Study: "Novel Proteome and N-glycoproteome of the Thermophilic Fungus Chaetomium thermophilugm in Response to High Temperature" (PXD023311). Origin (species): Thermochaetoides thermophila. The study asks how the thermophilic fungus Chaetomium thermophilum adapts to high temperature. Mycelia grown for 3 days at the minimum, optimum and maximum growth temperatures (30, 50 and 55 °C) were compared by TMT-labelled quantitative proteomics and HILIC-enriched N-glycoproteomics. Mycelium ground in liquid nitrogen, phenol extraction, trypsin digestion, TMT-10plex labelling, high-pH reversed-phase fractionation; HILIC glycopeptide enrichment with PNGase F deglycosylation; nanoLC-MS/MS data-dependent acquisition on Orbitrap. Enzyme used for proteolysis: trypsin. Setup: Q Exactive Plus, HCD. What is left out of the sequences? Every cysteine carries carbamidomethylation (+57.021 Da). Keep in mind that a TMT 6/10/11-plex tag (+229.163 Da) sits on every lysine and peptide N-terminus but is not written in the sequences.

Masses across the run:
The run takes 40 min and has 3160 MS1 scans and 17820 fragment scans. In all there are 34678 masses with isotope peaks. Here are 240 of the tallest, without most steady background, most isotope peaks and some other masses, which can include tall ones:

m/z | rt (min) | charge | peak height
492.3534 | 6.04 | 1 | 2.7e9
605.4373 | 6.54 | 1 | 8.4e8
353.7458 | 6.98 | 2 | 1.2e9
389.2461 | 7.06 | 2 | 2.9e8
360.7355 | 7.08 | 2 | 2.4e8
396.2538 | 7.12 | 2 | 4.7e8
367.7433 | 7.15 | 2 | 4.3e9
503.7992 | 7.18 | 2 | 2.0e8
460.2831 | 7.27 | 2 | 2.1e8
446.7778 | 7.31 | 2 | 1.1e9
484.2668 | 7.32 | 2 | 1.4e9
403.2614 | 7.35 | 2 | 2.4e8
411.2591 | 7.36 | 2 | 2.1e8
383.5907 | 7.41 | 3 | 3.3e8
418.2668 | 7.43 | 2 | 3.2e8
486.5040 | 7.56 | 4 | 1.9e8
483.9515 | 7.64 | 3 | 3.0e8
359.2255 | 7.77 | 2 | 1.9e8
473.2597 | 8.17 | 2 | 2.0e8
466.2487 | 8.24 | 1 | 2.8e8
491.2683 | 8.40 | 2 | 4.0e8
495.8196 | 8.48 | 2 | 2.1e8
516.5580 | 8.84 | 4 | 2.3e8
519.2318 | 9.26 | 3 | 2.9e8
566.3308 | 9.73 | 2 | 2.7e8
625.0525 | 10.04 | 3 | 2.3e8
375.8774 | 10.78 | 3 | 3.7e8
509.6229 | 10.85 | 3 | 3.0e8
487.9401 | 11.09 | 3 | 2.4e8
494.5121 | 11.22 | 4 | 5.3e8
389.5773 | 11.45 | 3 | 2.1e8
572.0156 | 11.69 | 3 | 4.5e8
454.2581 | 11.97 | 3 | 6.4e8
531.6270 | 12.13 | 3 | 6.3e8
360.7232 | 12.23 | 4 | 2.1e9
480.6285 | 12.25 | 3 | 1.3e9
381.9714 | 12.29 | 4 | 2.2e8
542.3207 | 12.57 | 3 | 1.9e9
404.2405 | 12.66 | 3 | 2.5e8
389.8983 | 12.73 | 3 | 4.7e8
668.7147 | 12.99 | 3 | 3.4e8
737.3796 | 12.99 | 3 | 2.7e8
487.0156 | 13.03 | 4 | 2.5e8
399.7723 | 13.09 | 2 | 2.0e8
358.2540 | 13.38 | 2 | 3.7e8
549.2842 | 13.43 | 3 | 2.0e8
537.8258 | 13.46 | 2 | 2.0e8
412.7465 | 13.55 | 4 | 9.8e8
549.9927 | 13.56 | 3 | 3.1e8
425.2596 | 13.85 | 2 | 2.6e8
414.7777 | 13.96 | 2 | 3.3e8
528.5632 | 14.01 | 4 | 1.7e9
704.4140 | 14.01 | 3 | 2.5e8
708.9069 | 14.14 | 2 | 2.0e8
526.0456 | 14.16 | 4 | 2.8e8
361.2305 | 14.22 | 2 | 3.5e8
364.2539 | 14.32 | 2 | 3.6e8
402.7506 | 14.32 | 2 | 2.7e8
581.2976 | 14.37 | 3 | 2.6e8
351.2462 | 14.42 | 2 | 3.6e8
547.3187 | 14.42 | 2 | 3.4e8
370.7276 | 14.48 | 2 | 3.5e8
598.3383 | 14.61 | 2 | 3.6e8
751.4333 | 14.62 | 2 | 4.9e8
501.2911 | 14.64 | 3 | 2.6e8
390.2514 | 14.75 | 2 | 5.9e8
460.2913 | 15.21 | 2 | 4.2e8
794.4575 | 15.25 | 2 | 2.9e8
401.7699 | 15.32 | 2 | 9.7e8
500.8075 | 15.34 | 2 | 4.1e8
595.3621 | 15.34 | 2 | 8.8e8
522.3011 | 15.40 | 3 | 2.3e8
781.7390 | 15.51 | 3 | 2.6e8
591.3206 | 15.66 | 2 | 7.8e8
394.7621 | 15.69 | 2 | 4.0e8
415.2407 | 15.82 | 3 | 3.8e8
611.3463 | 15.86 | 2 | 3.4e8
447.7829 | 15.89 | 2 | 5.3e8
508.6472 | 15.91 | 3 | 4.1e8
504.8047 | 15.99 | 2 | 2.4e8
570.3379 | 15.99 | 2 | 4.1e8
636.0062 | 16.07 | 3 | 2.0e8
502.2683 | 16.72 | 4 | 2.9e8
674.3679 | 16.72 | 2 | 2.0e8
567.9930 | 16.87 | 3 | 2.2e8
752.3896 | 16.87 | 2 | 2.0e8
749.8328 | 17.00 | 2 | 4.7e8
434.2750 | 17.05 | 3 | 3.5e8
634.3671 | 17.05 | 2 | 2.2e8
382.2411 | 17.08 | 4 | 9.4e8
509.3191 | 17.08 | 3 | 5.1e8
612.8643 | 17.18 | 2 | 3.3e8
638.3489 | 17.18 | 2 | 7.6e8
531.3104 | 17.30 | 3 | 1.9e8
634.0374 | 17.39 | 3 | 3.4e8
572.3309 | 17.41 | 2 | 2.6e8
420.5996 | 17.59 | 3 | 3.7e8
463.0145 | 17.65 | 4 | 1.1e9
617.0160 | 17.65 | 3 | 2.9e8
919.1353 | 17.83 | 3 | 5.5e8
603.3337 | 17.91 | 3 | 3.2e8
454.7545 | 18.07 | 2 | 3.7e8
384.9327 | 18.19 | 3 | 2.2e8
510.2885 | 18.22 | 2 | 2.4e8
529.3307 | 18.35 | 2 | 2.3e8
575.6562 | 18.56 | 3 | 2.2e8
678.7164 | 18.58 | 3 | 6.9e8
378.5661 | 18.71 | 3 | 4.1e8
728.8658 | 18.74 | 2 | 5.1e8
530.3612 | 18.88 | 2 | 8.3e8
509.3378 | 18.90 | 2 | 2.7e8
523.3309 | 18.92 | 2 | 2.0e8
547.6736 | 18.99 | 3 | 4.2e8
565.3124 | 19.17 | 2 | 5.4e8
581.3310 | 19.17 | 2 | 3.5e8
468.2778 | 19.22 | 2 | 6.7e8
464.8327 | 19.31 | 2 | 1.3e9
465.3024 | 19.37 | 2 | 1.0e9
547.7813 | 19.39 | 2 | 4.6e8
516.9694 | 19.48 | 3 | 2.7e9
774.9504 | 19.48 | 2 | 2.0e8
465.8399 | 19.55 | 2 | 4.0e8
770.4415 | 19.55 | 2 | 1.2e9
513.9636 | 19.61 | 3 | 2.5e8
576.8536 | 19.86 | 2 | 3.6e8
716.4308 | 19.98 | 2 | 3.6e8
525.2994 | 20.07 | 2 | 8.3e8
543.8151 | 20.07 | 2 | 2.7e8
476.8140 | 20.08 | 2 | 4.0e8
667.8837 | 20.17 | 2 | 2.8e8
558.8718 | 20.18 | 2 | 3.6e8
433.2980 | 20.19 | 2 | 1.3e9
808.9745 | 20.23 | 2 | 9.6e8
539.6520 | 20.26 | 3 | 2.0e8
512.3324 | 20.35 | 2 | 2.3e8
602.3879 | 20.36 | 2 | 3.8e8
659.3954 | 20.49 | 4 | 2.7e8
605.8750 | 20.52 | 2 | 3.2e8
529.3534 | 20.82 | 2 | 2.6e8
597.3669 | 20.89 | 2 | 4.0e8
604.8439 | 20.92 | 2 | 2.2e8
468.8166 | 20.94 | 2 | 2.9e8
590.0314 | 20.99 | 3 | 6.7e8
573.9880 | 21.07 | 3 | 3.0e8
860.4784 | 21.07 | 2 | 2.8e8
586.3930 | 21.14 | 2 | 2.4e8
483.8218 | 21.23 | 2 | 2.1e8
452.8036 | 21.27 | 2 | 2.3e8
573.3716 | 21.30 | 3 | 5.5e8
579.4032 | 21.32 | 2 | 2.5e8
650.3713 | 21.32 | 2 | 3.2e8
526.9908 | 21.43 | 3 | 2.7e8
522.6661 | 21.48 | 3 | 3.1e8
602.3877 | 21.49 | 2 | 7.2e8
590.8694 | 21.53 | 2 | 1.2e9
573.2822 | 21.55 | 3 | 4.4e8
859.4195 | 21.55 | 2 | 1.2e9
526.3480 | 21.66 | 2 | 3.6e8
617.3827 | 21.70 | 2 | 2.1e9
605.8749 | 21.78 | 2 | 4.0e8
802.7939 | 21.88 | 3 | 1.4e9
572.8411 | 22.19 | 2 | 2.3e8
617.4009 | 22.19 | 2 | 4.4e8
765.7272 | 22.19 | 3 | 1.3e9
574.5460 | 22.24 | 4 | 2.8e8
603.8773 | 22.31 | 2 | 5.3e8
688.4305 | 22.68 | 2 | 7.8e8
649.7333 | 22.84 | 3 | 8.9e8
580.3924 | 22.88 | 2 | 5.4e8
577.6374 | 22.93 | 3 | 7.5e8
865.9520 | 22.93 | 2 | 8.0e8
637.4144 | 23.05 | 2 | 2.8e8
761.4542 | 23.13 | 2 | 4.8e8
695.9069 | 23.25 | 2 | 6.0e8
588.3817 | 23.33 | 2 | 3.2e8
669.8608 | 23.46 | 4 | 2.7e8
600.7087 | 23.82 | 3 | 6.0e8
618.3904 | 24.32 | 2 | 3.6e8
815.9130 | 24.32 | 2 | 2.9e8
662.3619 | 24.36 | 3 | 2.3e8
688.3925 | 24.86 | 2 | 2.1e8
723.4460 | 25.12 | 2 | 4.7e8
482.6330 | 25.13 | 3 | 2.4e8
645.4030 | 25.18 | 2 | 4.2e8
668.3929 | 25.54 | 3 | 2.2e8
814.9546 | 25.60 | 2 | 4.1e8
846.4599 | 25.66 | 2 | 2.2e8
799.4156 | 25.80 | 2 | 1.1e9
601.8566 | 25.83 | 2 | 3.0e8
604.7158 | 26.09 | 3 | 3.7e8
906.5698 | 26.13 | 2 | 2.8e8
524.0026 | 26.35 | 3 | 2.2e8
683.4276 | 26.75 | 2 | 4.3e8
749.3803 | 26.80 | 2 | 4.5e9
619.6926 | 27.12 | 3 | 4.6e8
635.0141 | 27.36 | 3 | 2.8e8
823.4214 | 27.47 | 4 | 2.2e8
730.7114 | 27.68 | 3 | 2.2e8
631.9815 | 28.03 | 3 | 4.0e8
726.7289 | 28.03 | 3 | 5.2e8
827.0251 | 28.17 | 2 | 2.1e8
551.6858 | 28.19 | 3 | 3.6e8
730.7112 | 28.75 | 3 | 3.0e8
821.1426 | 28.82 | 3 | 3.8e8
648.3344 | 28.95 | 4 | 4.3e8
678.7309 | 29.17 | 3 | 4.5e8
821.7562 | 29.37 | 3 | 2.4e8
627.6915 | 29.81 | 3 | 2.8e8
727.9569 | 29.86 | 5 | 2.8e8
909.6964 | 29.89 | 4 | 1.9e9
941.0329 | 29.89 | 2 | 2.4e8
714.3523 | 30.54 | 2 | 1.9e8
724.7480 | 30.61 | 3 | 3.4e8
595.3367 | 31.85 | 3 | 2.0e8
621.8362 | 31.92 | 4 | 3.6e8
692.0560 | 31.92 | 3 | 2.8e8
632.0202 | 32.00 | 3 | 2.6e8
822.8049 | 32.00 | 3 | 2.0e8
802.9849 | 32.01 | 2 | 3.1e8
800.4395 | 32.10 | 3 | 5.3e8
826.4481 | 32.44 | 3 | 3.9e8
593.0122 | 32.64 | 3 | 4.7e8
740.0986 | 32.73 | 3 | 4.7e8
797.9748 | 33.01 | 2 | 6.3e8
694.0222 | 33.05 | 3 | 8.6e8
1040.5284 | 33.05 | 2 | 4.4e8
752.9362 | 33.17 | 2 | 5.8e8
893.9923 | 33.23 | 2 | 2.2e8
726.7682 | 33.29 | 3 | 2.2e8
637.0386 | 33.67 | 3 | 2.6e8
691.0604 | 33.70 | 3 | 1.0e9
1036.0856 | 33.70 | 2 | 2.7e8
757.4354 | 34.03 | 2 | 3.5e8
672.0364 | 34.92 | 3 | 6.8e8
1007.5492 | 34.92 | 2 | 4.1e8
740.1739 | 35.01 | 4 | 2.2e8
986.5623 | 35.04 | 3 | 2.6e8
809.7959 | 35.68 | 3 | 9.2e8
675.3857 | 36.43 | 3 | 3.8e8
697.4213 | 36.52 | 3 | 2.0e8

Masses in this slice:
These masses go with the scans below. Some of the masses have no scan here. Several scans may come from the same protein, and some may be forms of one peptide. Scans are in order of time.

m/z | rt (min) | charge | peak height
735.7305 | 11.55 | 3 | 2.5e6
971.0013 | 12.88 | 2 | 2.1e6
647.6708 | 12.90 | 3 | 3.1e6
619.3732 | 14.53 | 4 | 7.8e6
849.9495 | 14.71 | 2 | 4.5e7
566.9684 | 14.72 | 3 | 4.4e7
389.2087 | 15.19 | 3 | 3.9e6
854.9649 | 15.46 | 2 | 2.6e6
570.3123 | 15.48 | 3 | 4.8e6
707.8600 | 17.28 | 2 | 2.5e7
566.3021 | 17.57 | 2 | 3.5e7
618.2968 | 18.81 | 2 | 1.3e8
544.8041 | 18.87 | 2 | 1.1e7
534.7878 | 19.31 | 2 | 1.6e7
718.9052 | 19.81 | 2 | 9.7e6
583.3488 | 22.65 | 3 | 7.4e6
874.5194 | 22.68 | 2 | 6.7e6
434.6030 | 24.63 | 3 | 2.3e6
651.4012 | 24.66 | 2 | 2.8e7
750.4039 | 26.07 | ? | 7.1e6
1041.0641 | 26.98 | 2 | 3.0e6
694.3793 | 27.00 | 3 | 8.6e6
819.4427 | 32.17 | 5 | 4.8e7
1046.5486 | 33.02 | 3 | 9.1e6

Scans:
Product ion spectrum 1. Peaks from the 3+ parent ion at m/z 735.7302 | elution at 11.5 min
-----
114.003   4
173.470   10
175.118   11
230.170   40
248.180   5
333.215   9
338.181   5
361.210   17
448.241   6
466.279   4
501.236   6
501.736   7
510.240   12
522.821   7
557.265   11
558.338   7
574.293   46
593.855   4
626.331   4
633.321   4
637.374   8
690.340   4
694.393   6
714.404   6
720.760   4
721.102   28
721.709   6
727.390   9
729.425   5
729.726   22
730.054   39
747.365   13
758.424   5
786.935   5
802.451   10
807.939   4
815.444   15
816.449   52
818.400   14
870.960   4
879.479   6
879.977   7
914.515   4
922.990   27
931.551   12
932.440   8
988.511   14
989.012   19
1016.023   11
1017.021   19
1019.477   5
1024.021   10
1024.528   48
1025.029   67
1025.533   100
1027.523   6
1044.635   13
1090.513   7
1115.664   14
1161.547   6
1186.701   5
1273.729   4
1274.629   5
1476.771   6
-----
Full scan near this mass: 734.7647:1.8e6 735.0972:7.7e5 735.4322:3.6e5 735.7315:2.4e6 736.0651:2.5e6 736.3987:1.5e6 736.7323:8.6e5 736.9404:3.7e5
Peak identities: 175.118: y1+, 230.170: whole tag, 333.215: a1+, 361.210: b1+, 448.241: b2+, 466.279: y6++, 522.821: y7++, 557.265: y5-NH3+, 558.338: y8++, 574.293: y5+, 593.855: y9++, 633.321: b4+, 637.374: y10++, 690.340: b5+, 694.393: y11++, 729.726: prec-H2O+++, 730.054: prec-NH3+++, 747.365: b6+, 758.424: y13++, 786.935: y14++, 807.939: b13-NH3++, 815.444: y15++, 816.449: b13++, 818.400: b7+, 870.960: y16-NH3++, 879.479: y16++, 879.977: y16++ isotope, 914.515: y6-NH3+, 922.990: y17++, 931.551: y6+, 932.440: b8+, 1019.477: b9+, 1044.635: y7+, 1090.513: b10+, 1115.664: y8+, 1161.547: b11+, 1186.701: y9+, 1273.729: y10+, 1274.629: b12+
Interpretation: MSQGGGANSAALKPTNSR
Est. probability: 99%
From: Splicing factor U2AF subunit (CTHT_0003520, G0RZM8, Chaetomium thermophilum)

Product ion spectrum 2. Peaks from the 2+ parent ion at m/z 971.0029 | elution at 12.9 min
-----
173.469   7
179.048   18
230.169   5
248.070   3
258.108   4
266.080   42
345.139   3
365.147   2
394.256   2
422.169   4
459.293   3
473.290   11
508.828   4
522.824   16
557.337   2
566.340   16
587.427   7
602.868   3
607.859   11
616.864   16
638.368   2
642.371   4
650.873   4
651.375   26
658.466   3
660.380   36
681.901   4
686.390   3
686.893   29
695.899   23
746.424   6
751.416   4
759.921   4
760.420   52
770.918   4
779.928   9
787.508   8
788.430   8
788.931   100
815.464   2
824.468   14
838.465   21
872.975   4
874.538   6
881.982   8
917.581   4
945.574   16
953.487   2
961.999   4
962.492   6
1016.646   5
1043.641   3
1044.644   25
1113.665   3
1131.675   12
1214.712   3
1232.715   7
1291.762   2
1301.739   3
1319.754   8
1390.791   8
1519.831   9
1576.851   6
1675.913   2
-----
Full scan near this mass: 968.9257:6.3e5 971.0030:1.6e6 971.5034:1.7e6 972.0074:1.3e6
Peak identities: 179.048: y1+, 230.169: whole tag, 248.070: y2-H2O+, 258.108: internal AEG, 266.080: y2+, 345.139: internal SAEG, 365.147: y3+, 422.169: y4+, 557.337: b7-H2O++, 566.340: b7++, 587.427: b1+, 607.859: b8-H2O++, 616.864: b8++, 651.375: b9-H2O++, 658.466: b2+, 660.380: b9++, 686.893: b10-H2O++, 695.899: b10++, 751.416: b11-H2O++, 760.420: b11++, 779.928: b12-H2O++, 787.508: b3+, 788.931: b12++, 838.465: b13++, 872.975: b14-H2O++, 874.538: b4+, 881.982: b14++, 917.581: a5+, 945.574: b5+, 961.999: prec-H2O++, 962.492: prec-NH3++, 1016.646: a6+, 1044.644: b6+, 1113.665: b7-H2O+, 1131.675: b7+, 1214.712: b8-H2O+, 1232.715: b8+, 1291.762: a9+, 1301.739: b9-H2O+, 1319.754: b9+, 1390.791: b10+, 1519.831: b11+, 1576.851: b12+, 1675.913: b13+
Interpretation: KAESAVSTSAEGVSC
Est. probability: 99%
From: DSBA-like thioredoxin domain-containing protein (CTHT_0016530, G0S2A4, Chaetomium thermophilum)

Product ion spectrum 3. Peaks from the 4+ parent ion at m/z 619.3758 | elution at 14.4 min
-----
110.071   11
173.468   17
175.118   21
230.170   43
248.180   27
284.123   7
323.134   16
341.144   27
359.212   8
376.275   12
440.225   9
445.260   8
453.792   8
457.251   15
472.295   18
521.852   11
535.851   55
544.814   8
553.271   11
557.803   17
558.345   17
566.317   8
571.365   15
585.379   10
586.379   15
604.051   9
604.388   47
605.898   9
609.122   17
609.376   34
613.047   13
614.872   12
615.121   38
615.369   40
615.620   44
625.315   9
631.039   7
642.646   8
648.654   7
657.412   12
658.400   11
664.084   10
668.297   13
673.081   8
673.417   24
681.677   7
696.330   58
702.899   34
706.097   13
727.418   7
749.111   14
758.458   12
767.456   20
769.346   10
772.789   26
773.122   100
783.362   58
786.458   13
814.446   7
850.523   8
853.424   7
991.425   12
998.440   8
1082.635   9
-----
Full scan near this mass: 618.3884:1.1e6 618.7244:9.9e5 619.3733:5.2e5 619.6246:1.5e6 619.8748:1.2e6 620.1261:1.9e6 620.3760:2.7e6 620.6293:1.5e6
Peak identities: 175.118: y1+, 230.170: whole tag, 359.212: b1+, 440.225: y4-NH3+, 457.251: y4+, 472.295: b2+, 535.851: b5++, 585.379: b3+, 614.872: prec-H2O++++, 615.121: prec-NH3++++, 615.369: prec-NH3++++ isotope, 615.620: prec-NH3++++ 2nd isotope, 673.417: b12+++, 702.899: y11++, 706.097: y15+++, 767.456: b15+++
Interpretation: ELLQKPAPPNNKPANR
Est. probability: 50%
From: non-specific serine/threonine protein kinase (CTHT_0061830, G0SFF2, Chaetomium thermophilum), if the peptide is right

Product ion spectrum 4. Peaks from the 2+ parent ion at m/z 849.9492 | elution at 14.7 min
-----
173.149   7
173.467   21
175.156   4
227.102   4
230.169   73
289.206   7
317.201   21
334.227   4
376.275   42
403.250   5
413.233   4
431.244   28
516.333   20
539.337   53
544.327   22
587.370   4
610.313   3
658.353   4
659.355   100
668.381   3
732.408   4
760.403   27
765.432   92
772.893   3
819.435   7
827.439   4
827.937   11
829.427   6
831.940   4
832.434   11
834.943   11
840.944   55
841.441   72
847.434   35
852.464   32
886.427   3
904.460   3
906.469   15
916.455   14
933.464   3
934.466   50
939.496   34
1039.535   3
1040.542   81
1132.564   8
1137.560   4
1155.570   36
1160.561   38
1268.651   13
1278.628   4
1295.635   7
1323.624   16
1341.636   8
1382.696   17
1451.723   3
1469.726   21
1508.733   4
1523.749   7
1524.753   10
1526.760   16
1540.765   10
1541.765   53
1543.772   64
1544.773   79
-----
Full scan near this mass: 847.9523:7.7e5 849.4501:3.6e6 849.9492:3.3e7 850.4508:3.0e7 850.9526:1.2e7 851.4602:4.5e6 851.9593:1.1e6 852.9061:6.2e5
Peak identities: 227.102: internal PE, 230.169: whole tag, 289.206: a1+, 317.201: b1+, 376.275: y1+, 403.250: a2+, 413.233: b2-H2O+, 431.244: b2+, 516.333: a3+, 539.337: y2+, 544.327: b3+, 659.355: b4+, 668.381: y3+, 732.408: a5+, 760.403: b5+, 765.432: y4+, 819.435: a6+, 829.427: b6-H2O+, 840.944: prec-H2O++, 841.441: prec-NH3++, 847.434: b6+, 852.464: y5+, 906.469: a7+, 916.455: b7-H2O+, 934.466: b7+, 939.496: y6+, 1040.542: y7+, 1132.564: a9+, 1137.560: y8-H2O+, 1155.570: y8+, 1160.561: b9+, 1268.651: y9+, 1295.635: a10+, 1323.624: b10+, 1382.696: y10+
Interpretation: SNLDTSSPEYK
Est. probability: 99%
From: methylcrotonoyl-CoA carboxylase (CTHT_0013320, G0S1E6, Chaetomium thermophilum)

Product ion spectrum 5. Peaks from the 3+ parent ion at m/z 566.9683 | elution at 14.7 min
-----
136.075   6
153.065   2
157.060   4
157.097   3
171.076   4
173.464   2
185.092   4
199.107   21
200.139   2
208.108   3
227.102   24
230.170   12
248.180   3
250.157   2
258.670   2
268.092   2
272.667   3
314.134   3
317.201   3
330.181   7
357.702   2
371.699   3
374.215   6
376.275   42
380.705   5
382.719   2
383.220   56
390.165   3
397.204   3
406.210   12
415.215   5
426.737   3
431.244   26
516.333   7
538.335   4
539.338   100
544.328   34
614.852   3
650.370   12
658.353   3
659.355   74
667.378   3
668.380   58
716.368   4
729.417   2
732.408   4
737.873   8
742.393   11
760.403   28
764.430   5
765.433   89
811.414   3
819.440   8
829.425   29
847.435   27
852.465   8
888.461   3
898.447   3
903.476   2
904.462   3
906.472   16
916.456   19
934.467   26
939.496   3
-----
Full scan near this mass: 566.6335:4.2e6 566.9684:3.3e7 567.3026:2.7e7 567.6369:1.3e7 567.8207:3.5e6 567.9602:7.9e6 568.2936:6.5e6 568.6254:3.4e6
The same neutral mass as scan 4, in a different charge state and at about the same time. Shared peaks include that scan's b6+, b7+, y1+, y2+, y3+, y4+, y5+ and y6+.
Peak identities: 136.075: imm Y, 157.097: internal SP-CO, 185.092: internal SP, 199.107: internal PE-CO, 227.102: internal PE, 230.170: whole tag, 314.134: internal SPE, 317.201: b1+, 374.215: y4-H2O++, 376.275: y1+, 383.220: y4++, 390.165: internal PEY, 426.737: y5++, 431.244: b2+, 516.333: a3+, 539.338: y2+, 544.328: b3+, 650.370: y3-H2O+, 659.355: b4+, 668.380: y3+, 732.408: a5+, 742.393: b5-H2O+, 760.403: b5+, 765.433: y4+, 819.440: a6+, 829.425: b6-H2O+, 847.435: b6+, 852.465: y5+, 906.472: a7+, 916.456: b7-H2O+, 934.467: b7+, 939.496: y6+
Interpretation: SNLDTSSPEYK
Est. probability: 99%
From: methylcrotonoyl-CoA carboxylase (CTHT_0013320, G0S1E6, Chaetomium thermophilum)

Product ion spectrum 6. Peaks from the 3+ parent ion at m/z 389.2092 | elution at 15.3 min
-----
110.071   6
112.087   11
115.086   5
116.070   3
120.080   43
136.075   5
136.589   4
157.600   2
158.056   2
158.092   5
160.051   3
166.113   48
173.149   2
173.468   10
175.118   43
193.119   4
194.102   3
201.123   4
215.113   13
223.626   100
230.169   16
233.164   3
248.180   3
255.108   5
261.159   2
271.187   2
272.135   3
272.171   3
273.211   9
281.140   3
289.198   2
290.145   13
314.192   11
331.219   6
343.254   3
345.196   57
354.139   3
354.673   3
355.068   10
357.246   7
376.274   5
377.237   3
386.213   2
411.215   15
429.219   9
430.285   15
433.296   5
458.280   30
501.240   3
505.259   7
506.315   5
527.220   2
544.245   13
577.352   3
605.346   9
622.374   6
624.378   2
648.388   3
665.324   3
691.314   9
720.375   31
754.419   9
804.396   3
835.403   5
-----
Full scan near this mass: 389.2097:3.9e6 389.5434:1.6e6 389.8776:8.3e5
Peak identities: 112.087: imm R-NH3, 120.080: imm F, 157.600: y2-NH3++, 158.092: y1-NH3+, 166.113: y2++, 175.118: y1+, 215.113: y3-NH3++, 223.626: y3++, 230.169: whole tag, 233.164: internal LF-CO, 261.159: internal LF, 272.135: y4-H2O++, 281.140: y4++, 314.192: y2-NH3+, 331.219: y2+, 345.196: b1+, 354.673: y5++, 411.215: y6++, 429.219: y3-NH3+, 430.285: a2+, 458.280: b2+, 544.245: y4-NH3+, 577.352: a3+, 605.346: b3+, 691.314: y5-NH3+, 720.375: b4+, 804.396: y6-NH3+, 835.403: b5+
Interpretation: DLFDDRR
Est. probability: 99%
From: Splicing factor U2AF subunit (CTHT_0003520, G0RZM8, Chaetomium thermophilum)

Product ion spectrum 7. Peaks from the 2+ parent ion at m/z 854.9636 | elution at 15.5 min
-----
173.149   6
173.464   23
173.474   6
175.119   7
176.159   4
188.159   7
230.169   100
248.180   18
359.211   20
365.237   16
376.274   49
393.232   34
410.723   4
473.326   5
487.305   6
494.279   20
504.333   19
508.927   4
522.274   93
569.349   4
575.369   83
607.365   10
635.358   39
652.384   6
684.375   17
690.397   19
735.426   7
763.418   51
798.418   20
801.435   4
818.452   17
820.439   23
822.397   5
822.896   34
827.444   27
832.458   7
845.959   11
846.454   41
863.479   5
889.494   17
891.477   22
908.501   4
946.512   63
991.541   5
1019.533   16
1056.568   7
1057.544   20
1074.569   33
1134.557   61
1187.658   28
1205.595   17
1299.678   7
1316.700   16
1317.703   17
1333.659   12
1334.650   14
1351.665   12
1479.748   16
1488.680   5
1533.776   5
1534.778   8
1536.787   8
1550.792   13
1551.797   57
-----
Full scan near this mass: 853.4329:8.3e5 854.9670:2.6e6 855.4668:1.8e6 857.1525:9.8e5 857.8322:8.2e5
Peak identities: 230.169: whole tag, 365.237: a1+, 376.274: y1+, 393.232: b1+, 487.305: y2-NH3+, 494.279: a2+, 504.333: y2+, 522.274: b2+, 575.369: y3+, 607.365: a3+, 635.358: b3+, 690.397: y4+, 735.426: a4+, 763.418: b4+, 801.435: y5-NH3+, 818.452: y5+, 820.439: b5+, 845.959: prec-H2O++, 846.454: prec-NH3++, 863.479: a6+, 889.494: y6+, 891.477: b6+, 946.512: y7+, 991.541: a7+, 1019.533: b7+, 1056.568: y8-H2O+, 1057.544: y8-NH3+, 1074.569: y8+, 1134.557: b8+, 1187.658: y9+, 1205.595: b9+, 1299.678: y10-NH3+, 1316.700: y10+, 1317.703: y10+ isotope, 1333.659: b10+
Interpretation: YEIQGAQDAQK
Est. probability: 99%
From: DSBA-like thioredoxin domain-containing protein (CTHT_0016530, G0S2A4, Chaetomium thermophilum)

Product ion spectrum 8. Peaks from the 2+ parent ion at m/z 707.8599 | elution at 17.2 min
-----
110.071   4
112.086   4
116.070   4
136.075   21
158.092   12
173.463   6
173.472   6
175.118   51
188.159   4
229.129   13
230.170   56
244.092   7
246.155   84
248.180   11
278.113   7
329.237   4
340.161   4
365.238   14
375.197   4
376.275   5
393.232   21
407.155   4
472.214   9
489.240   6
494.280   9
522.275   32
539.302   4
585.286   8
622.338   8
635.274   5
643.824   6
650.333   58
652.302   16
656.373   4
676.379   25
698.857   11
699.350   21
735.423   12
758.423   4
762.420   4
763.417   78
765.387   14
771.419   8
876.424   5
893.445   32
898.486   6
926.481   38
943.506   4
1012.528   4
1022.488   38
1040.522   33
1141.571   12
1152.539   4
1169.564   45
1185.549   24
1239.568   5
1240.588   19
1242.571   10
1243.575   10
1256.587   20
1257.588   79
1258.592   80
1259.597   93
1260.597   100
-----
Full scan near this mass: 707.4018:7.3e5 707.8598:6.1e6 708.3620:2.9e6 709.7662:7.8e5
Peak identities: 112.086: imm R-NH3, 136.075: imm Y, 158.092: y1-NH3+, 175.118: y1+, 229.129: y2-NH3+, 230.170: whole tag, 244.092: internal NE, 246.155: y2+, 278.113: internal YN, 365.238: a1+, 375.197: y3+, 393.232: b1+, 407.155: internal YNE, 472.214: y4-NH3+, 489.240: y4+, 494.280: a2+, 522.275: b2+, 622.338: a3+, 635.274: y5-NH3+, 650.333: b3+, 652.302: y5+, 698.857: prec-H2O++, 699.350: prec-NH3++, 735.423: a4+, 763.417: b4+, 765.387: y6+, 876.424: y7-NH3+, 893.445: y7+, 898.486: a5+, 926.481: b5+, 1012.528: a6+, 1022.488: y8+, 1040.522: b6+, 1141.571: a7+, 1152.539: b7-NH3+, 1169.564: b7+
Interpretation: YEQIYNEAR
Est. probability: 99%
From: Endocytosis protein 3 (CTHT_0038390, G0S8K3, Chaetomium thermophilum)

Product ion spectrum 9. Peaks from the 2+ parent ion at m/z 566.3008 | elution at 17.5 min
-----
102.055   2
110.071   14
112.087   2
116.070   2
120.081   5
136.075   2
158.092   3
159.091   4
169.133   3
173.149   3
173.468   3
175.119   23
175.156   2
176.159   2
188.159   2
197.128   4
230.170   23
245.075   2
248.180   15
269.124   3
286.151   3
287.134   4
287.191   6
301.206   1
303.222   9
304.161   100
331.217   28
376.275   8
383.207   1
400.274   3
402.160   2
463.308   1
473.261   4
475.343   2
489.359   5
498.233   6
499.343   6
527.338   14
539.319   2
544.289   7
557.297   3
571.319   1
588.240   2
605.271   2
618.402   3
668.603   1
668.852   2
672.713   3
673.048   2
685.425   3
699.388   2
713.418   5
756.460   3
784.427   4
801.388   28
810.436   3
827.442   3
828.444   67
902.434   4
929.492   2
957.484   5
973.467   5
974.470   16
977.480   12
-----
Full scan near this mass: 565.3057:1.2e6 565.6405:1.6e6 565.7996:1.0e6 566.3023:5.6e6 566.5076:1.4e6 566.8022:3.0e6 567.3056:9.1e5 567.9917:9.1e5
Peak identities: 102.055: imm E, 112.087: imm R-NH3, 158.092: y1-NH3+, 159.091: imm W, 169.133: internal PV-CO, 175.119: y1+, 197.128: internal PV, 230.170: whole tag, 245.075: internal DE, 286.151: y2-H2O+, 287.134: y2-NH3+, 303.222: a1+, 304.161: y2+, 331.217: b1+, 383.207: internal PVW, 400.274: a2+, 402.160: y3-NH3+, 498.233: internal PVWD, 499.343: a3+, 527.338: b3+, 557.297: prec-H2O++, 588.240: y4-NH3+, 605.271: y4+, 685.425: a4+, 713.418: b4+, 801.388: y6+, 810.436: b5-H2O+, 828.444: b5+, 929.492: a6+, 957.484: b6+
Interpretation: TPVWDER
Est. probability: 98%
From: Hydrolase-like protein (CTHT_0039780, G0S4D4, Chaetomium thermophilum)

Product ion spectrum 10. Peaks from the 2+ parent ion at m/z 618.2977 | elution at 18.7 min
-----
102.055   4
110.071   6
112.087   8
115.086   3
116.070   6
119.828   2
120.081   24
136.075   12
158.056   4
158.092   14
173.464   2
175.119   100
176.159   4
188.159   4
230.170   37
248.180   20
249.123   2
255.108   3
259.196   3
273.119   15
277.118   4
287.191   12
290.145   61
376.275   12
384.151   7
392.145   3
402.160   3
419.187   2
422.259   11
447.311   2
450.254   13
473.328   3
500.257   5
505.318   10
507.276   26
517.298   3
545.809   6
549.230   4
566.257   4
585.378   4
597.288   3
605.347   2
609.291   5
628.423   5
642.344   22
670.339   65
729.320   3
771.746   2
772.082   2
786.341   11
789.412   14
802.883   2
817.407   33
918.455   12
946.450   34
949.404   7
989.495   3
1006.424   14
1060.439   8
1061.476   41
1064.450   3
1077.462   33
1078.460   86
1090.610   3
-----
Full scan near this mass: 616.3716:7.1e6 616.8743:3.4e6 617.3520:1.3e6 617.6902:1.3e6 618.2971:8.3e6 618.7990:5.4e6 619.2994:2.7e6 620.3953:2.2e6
Peak identities: 102.055: imm E, 112.087: imm R-NH3, 120.081: imm F, 136.075: imm Y, 158.092: y1-NH3+, 175.119: y1+, 230.170: whole tag, 249.123: internal FE-CO, 259.196: a1+, 273.119: y2-NH3+, 277.118: internal FE, 287.191: b1+, 290.145: y2+, 392.145: internal FED, 402.160: y3-NH3+, 419.187: y3+, 422.259: a2+, 450.254: b2+, 507.276: b3+, 549.230: y4-NH3+, 566.257: y4+, 609.291: prec-H2O++, 642.344: a4+, 670.339: b4+, 729.320: y5+, 786.341: y6+, 789.412: a5+, 817.407: b5+, 918.455: a6+, 946.450: b6+, 949.404: y7+, 1061.476: b7+
Interpretation: GYGYFEDR
Est. probability: 99%
From: Glutamine synthetase (CTHT_0062540, G0SE59, Chaetomium thermophilum)

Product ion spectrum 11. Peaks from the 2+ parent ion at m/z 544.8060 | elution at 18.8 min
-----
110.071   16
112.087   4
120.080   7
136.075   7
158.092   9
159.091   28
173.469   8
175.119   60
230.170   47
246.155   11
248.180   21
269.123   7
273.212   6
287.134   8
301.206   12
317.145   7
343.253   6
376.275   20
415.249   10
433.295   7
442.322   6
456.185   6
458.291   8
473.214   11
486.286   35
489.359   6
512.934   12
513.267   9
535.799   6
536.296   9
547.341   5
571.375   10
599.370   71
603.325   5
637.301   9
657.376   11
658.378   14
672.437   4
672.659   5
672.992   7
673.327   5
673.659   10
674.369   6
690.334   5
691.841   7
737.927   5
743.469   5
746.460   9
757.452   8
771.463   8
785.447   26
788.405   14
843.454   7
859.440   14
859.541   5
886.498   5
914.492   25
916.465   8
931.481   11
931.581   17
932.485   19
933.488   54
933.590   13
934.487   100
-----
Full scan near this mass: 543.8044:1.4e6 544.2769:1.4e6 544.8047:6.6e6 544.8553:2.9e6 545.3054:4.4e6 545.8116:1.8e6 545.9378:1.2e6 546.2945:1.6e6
Peak identities: 112.087: imm R-NH3, 158.092: y1-NH3+, 159.091: imm W, 175.119: y1+, 230.170: whole tag, 273.212: a1+, 287.134: y2-NH3+, 301.206: b1+, 415.249: b2+, 458.291: a3+, 473.214: y3-NH3+, 486.286: b3+, 535.799: prec-H2O++, 536.296: prec-NH3++, 571.375: a4+, 599.370: b4+, 603.325: y4+, 757.452: a5+, 785.447: b5+, 788.405: y6+, 886.498: a6+, 914.492: b6+
Interpretation: ANALWER
Est. probability: 99%
From: Peptidase M20 domain-containing protein 2 (CTHT_0068640, G0SH44, Chaetomium thermophilum)

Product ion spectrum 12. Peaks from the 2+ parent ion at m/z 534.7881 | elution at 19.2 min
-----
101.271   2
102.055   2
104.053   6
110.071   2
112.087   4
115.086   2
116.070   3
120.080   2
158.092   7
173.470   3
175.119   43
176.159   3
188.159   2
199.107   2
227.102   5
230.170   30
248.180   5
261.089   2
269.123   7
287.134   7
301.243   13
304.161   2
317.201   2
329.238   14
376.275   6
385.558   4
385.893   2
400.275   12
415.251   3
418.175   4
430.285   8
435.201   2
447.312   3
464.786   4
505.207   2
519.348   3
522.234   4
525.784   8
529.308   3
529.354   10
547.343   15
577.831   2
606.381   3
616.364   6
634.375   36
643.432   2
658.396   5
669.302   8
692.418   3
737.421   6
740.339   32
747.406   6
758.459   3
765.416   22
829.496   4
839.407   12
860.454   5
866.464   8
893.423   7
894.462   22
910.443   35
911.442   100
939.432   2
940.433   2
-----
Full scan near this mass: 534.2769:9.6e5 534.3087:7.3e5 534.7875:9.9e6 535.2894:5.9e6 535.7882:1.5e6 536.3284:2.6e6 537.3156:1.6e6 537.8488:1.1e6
Peak identities: 102.055: imm E, 104.053: imm M, 112.087: imm R-NH3, 120.080: imm F, 158.092: y1-NH3+, 175.119: y1+, 230.170: whole tag, 261.089: internal ME, 287.134: y2-NH3+, 301.243: a1+, 304.161: y2+, 329.238: b1+, 400.275: b2+, 418.175: y3-NH3+, 435.201: y3+, 505.207: y4-NH3+, 519.348: a3+, 522.234: y4+, 525.784: prec-H2O++, 547.343: b3+, 606.381: a4+, 616.364: b4-H2O+, 634.375: b4+, 669.302: y5+, 737.421: a5+, 740.339: y6+, 747.406: b5-H2O+, 765.416: b5+, 866.464: a6+, 894.462: b6+
Interpretation: VAFSMER
Est. probability: 99%
From: cellulase (CTHT_0055880, G0SC45, Chaetomium thermophilum)

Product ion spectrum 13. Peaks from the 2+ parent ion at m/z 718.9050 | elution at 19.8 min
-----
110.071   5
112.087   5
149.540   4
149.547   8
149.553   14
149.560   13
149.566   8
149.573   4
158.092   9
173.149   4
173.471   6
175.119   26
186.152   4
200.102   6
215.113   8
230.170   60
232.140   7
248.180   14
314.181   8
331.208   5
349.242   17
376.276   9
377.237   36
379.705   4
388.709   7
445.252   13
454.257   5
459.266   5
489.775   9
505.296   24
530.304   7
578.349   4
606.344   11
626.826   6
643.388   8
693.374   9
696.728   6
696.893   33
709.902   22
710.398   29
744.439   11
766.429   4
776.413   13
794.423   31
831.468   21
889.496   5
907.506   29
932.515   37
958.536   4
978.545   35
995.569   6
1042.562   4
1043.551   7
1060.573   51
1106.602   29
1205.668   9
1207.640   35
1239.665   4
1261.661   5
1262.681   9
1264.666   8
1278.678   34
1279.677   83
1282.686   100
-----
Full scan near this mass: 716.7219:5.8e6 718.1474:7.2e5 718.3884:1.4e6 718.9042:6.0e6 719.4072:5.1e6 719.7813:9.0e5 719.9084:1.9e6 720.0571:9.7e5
Peak identities: 112.087: imm R-NH3, 158.092: y1-NH3+, 175.119: y1+, 200.102: internal AQ, 215.113: y2-NH3+, 230.170: whole tag, 232.140: y2+, 314.181: y3-NH3+, 331.208: y3+, 349.242: a1+, 377.237: b1+, 459.266: y4+, 505.296: b2+, 530.304: y5+, 578.349: a3+, 606.344: b3+, 643.388: y6+, 693.374: b4+, 709.902: prec-H2O++, 710.398: prec-NH3++, 744.439: y7+, 766.429: a5+, 776.413: b5-H2O+, 794.423: b5+, 831.468: y8+, 889.496: b6-H2O+, 907.506: b6+, 932.515: y9+, 978.545: b7+, 1042.562: y10-H2O+, 1043.551: y10-NH3+, 1060.573: y10+, 1106.602: b8+, 1205.668: b9+, 1262.681: b10+
Interpretation: FQTSTLAQVGR
Est. probability: 99%
From: NmrA-like domain-containing protein (CTHT_0018190, G0S2R5, Chaetomium thermophilum)

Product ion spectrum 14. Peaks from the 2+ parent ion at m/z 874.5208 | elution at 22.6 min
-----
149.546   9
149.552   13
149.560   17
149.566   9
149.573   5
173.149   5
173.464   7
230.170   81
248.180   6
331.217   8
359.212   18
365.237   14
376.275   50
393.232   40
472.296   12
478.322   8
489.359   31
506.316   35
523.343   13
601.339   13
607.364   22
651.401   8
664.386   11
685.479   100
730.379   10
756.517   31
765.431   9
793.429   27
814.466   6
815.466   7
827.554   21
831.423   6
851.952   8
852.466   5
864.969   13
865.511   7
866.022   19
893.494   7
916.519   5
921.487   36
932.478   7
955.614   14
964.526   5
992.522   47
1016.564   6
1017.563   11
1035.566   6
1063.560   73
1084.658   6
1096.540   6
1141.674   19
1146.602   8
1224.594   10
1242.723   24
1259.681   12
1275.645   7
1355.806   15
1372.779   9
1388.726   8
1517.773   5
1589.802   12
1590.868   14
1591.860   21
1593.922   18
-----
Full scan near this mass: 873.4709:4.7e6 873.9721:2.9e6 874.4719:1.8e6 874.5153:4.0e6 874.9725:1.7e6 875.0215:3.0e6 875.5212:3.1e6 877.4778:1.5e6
Peak identities: 230.170: whole tag, 365.237: a1+, 376.275: y1+, 393.232: b1+, 478.322: a2+, 489.359: y2+, 506.316: b2+, 607.364: b3+, 664.386: b4+, 685.479: y4+, 756.517: y5+, 765.431: a5+, 793.429: b5+, 827.554: y6+, 865.511: prec-H2O++, 893.494: a6+, 921.487: b6+, 955.614: y7+, 964.526: a7+, 992.522: b7+, 1035.566: a8+, 1063.560: b8+, 1084.658: y8+, 1141.674: y9+, 1242.723: y10+, 1259.681: b10+, 1355.806: y11+
Interpretation: YLTGEQAAPVLK
Est. probability: 99%
From: Endocytosis protein 3 (CTHT_0038390, G0S8K3, Chaetomium thermophilum)
Probable co-eluting peptide: ELEETTYQFK, charge 2, m/z 873.47; its peaks: 472.296: b2+, 523.343: y2+, 601.339: b3+, 651.401: y3+, 730.379: b4+, 814.466: y4+, 831.423: b5+, 932.478: b6+, 1016.564: y6+

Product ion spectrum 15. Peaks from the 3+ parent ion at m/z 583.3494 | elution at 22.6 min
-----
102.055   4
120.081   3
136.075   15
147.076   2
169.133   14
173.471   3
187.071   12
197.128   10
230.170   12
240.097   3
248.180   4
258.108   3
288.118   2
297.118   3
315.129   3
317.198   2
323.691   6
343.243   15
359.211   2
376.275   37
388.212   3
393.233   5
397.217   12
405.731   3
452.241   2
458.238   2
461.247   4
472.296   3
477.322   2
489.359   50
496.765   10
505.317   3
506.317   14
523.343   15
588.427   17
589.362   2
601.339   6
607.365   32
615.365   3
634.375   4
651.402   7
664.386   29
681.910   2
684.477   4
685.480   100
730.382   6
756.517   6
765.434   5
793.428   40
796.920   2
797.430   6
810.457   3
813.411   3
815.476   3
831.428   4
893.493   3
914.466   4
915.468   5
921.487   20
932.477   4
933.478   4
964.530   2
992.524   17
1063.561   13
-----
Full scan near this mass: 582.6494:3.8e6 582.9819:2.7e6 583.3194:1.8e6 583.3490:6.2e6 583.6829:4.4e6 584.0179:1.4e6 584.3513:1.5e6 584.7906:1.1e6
Same neutral mass as scan 14, in a different charge state and at about the same time. Shared peaks include that scan's b5+, b6+, b7+, b8+, y1+, y2+, y4+ and y5+.
Peak identities: 102.055: imm E, 136.075: imm Y, 169.133: internal PV-CO, 187.071: internal GE, 197.128: internal PV, 230.170: whole tag, 240.097: internal EQ-H2O, 258.108: internal EQ, 288.118: internal TGE, 297.118: internal GEQ-H2O, 315.129: internal GEQ, 343.243: y4++, 376.275: y1+, 393.233: b1+, 489.359: y2+, 506.317: b2+, 588.427: y3+, 607.365: b3+, 664.386: b4+, 685.480: y4+, 756.517: y5+, 765.434: a5+, 793.428: b5+, 893.493: a6+, 921.487: b6+, 964.530: a7+, 992.524: b7+, 1063.561: b8+
Interpretation: YLTGEQAAPVLK
Est. probability: 99%
From: Endocytosis protein 3 (CTHT_0038390, G0S8K3, Chaetomium thermophilum)

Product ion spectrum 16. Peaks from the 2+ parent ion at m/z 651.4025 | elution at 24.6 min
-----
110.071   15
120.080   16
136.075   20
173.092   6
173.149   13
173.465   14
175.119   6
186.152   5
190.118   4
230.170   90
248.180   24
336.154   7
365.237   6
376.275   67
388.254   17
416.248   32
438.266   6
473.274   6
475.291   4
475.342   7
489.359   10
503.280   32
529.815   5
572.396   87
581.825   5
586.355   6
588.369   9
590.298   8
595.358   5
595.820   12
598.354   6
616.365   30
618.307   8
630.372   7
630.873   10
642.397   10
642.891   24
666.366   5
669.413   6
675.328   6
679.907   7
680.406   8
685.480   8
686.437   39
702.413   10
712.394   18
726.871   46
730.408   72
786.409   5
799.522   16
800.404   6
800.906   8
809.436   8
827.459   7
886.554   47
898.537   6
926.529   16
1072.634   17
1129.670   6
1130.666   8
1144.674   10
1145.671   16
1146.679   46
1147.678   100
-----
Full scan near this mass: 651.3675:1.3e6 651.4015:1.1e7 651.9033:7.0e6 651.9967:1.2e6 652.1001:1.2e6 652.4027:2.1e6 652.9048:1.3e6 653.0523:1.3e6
Peak identities: 230.170: whole tag, 376.275: y1+, 388.254: a1+, 416.248: b1+, 475.291: a2+, 475.342: y2+, 503.280: b2+, 572.396: y3+, 588.369: a3+, 598.354: b3-H2O+, 616.365: b3+, 642.397: prec-H2O++, 642.891: prec-NH3++, 669.413: y4-NH3+, 686.437: y4+, 702.413: a4+, 712.394: b4-H2O+, 730.408: b4+, 799.522: y5+, 827.459: b5+, 886.554: y6+, 898.537: a6+, 926.529: b6+
Interpretation: WSLNPVK
Est. probability: 99%
From: Peptide transporter-like protein (CTHT_0062400, G0SE47, Chaetomium thermophilum)

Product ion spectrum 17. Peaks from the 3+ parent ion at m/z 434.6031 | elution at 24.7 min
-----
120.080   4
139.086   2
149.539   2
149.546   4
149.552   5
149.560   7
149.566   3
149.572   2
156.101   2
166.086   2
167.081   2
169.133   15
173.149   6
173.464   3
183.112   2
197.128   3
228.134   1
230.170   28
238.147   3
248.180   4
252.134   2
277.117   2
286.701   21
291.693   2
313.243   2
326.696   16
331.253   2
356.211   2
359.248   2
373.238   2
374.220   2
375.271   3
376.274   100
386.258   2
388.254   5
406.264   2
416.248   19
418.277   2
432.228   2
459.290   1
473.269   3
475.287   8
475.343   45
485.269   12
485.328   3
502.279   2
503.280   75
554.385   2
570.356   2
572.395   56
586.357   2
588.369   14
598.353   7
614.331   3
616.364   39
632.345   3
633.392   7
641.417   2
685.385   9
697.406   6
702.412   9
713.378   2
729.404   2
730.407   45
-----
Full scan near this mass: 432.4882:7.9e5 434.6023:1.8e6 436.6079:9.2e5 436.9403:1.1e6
The same neutral mass as scan 16, at another charge and at about the same time. Recurring here: scan 16's b1+, b2+, b3+, b4+, y1+, y2+ and y3+.
Peak identities: 169.133: internal PV-CO, 197.128: internal PV, 228.134: internal LN, 230.170: whole tag, 286.701: y3++, 359.248: y1-NH3+, 376.274: y1+, 388.254: a1+, 416.248: b1+, 475.287: a2+, 475.343: y2+, 485.269: b2-H2O+, 503.280: b2+, 554.385: y3-H2O+, 572.395: y3+, 588.369: a3+, 598.353: b3-H2O+, 616.364: b3+, 702.412: a4+, 713.378: b4-NH3+, 730.407: b4+
Interpretation: WSLNPVK
Est. probability: 99%
From: Peptide transporter-like protein (CTHT_0062400, G0SE47, Chaetomium thermophilum)

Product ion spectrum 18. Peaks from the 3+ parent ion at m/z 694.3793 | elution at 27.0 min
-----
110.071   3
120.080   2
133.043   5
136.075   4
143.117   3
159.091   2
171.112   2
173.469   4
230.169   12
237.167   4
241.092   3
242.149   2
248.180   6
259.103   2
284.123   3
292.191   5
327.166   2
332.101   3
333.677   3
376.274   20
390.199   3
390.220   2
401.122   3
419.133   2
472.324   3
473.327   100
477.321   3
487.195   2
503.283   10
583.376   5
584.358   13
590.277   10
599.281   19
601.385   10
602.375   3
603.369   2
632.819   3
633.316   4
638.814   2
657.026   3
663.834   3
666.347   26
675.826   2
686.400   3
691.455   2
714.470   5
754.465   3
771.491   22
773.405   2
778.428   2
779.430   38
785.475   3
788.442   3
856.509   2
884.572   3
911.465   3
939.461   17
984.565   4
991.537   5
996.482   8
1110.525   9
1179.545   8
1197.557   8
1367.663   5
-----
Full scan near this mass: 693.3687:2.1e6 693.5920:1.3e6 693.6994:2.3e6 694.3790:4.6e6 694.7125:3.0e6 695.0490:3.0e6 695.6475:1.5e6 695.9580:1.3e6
Peak identities: 133.043: imm C(cam), 136.075: imm Y, 143.117: internal LG-CO, 171.112: internal LG, 230.169: whole tag, 237.167: y2++, 241.092: internal GNS-H2O, 242.149: internal LQ, 259.103: internal GNS, 332.101: internal CGN, 376.274: y1+, 390.199: b1+, 419.133: internal CGNS, 473.327: y2+, 503.283: b2+, 583.376: y3-H2O+, 584.358: y3-NH3+, 601.385: y3+, 666.347: b3+, 714.470: y4+, 754.465: y5-NH3+, 771.491: y5+, 779.430: b4+, 884.572: y6+, 911.465: a5+, 939.461: b5+, 996.482: b6+, 1110.525: b7+, 1179.545: b8-H2O+, 1197.557: b8+, 1367.663: b10+
Interpretation: CIYLCGNSLGLQPK
Est. probability: 99%
From: Kynureninase (BNA5, G0S6V5, Chaetomium thermophilum)

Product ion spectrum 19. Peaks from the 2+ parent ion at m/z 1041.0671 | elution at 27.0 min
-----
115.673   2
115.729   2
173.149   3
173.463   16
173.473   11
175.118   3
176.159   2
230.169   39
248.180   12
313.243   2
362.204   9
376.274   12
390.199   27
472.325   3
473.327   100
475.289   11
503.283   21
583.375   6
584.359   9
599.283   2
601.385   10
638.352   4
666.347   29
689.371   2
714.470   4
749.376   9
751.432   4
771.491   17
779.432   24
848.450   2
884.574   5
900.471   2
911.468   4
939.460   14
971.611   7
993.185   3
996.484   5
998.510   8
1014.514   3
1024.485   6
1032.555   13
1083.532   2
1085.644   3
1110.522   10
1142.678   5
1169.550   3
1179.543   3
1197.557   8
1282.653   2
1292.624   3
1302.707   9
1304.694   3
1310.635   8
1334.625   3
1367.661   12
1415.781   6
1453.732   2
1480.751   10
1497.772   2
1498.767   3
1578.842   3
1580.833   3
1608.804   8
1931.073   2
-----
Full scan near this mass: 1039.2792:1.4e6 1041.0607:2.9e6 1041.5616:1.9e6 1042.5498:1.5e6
Same neutral mass as scan 18, in a different charge state and at about the same time. Recurring here: scan 18's b8+, b10+, y1+, y2+, y3+, y4+, y5+ and y6+.
Peak identities: 230.169: whole tag, 362.204: a1+, 376.274: y1+, 390.199: b1+, 473.327: y2+, 475.289: a2+, 503.283: b2+, 583.375: y3-H2O+, 584.359: y3-NH3+, 601.385: y3+, 638.352: a3+, 666.347: b3+, 714.470: y4+, 751.432: a4+, 771.491: y5+, 779.432: b4+, 884.574: y6+, 911.468: a5+, 939.460: b5+, 971.611: y7+, 996.484: b6+, 1032.555: prec-NH3++, 1085.644: y8+, 1110.522: b7+, 1142.678: y9+, 1179.543: b8-H2O+, 1197.557: b8+, 1282.653: a9+, 1292.624: b9-H2O+, 1302.707: y10+, 1310.635: b9+, 1367.661: b10+, 1415.781: y11+, 1480.751: b11+, 1578.842: y12+, 1608.804: b12+
Interpretation: CIYLCGNSLGLQPK
Est. probability: 99%
From: Kynureninase (BNA5, G0S6V5, Chaetomium thermophilum)

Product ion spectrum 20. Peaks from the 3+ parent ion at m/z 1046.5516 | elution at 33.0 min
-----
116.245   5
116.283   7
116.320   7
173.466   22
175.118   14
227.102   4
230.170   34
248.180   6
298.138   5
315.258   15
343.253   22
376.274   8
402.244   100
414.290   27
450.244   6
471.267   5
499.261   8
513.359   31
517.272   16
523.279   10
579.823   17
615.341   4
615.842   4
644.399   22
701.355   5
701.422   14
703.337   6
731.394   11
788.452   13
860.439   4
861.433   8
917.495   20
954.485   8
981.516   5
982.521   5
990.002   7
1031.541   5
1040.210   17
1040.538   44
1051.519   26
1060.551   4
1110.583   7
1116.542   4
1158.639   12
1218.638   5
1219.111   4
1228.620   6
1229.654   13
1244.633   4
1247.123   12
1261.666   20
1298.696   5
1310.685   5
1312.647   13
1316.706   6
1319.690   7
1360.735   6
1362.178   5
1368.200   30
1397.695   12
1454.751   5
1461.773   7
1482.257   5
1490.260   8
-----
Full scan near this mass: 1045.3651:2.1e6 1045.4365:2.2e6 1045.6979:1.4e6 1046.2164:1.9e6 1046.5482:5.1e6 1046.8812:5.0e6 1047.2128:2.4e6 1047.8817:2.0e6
Peak identities: 175.118: y1+, 230.170: whole tag, 315.258: a1+, 343.253: b1+, 402.244: y4+, 414.290: b2+, 513.359: b3+, 517.272: y5+, 644.399: b4+, 701.422: b5+, 703.337: y7+, 731.394: y13++, 788.452: b6+, 861.433: y15++, 917.495: b7+, 954.485: y17++, 990.002: y18++, 1040.210: prec-H2O+++, 1040.538: prec-NH3+++, 1110.583: y20++, 1158.639: b9+, 1244.633: y11-NH3+, 1247.123: y23++, 1261.666: y11+, 1298.696: b11-H2O+, 1310.685: b22++, 1312.647: y24++, 1316.706: b11+, 1360.735: y12+, 1362.178: y25++, 1368.200: b23++, 1397.695: y26++, 1461.773: y13+
Interpretation: IAVMGSEQLASVMETVGSGKGEN(+0.98)GGLR with an M+1 precursor
Est. probability: 90%
From: methylcrotonoyl-CoA carboxylase (CTHT_0013320, G0S1E6, Chaetomium thermophilum)

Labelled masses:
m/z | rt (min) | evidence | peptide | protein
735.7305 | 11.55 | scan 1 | MSQGGGANSAALKPTNSR | Splicing factor U2AF subunit (G0RZM8)
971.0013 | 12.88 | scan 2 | KAESAVSTSAEGVSC | DSBA-like thioredoxin domain-containing protein (G0S2A4)
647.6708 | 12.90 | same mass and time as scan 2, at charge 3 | KAESAVSTSAEGVSC | DSBA-like thioredoxin domain-containing protein (G0S2A4)
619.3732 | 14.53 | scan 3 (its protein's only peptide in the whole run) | ELLQKPAPPNNKPANR (uncertain) | non-specific serine/threonine protein kinase (G0SFF2), if the peptide is right (rests on one peptide)
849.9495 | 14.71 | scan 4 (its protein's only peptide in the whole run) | SNLDTSSPEYK | methylcrotonoyl-CoA carboxylase (G0S1E6) (rests on one peptide)
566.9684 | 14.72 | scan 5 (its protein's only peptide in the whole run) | SNLDTSSPEYK | methylcrotonoyl-CoA carboxylase (G0S1E6) (rests on one peptide)
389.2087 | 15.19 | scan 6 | DLFDDRR | Splicing factor U2AF subunit (G0RZM8)
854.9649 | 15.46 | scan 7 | YEIQGAQDAQK | DSBA-like thioredoxin domain-containing protein (G0S2A4)
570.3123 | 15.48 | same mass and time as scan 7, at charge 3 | YEIQGAQDAQK | DSBA-like thioredoxin domain-containing protein (G0S2A4)
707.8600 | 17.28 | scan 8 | YEQIYNEAR | Endocytosis protein 3 (G0S8K3)
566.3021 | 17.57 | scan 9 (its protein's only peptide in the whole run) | TPVWDER | Hydrolase-like protein (G0S4D4) (rests on one peptide)
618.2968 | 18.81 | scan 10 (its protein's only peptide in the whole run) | GYGYFEDR | Glutamine synthetase (G0SE59) (rests on one peptide)
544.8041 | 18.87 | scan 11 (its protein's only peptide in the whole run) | ANALWER | Peptidase M20 domain-containing protein 2 (G0SH44) (rests on one peptide)
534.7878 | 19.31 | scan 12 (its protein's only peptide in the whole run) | VAFSMER | cellulase (G0SC45) (rests on one peptide)
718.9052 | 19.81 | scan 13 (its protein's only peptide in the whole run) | FQTSTLAQVGR | NmrA-like domain-containing protein (G0S2R5) (rests on one peptide)
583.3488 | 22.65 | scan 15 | YLTGEQAAPVLK | Endocytosis protein 3 (G0S8K3)
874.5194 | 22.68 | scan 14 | YLTGEQAAPVLK | Endocytosis protein 3 (G0S8K3)
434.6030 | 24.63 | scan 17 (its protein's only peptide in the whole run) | WSLNPVK | Peptide transporter-like protein (G0SE47) (rests on one peptide)
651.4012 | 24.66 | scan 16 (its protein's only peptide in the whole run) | WSLNPVK | Peptide transporter-like protein (G0SE47) (rests on one peptide)
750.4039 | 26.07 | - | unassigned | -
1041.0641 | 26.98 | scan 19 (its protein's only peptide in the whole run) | CIYLCGNSLGLQPK | BNA5 (rests on one peptide)
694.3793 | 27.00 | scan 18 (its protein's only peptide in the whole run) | CIYLCGNSLGLQPK | BNA5 (rests on one peptide)
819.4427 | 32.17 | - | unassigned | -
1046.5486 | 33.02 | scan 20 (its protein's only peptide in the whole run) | IAVMGSEQLASVMETVGSGKGEN(+0.98)GGLR with an M+1 precursor | methylcrotonoyl-CoA carboxylase (G0S1E6) (rests on one peptide)

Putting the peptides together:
- Scans 1 and 6: 2 peptides of Splicing factor U2AF subunit (CTHT_0003520, G0RZM8, Chaetomium thermophilum). These scans cover residues 144-150 and 236-253 of its 584 residues.
- Scans 2 and 7: 2 peptides of DSBA-like thioredoxin domain-containing protein (CTHT_0016530, G0S2A4, Chaetomium thermophilum). These scans cover residues 196-206 and 216-230 of its 230 residues.
- Scans 4, 5 and 20: 2 peptides of methylcrotonoyl-CoA carboxylase (CTHT_0013320, G0S1E6, Chaetomium thermophilum). These scans cover residues 92-102 and 530-556 of its 613 residues.
- Scans 8, 14 and 15: 2 peptides of Endocytosis protein 3 (CTHT_0038390, G0S8K3, Chaetomium thermophilum). These scans cover residues 26-37 and 143-151 of its 400 residues.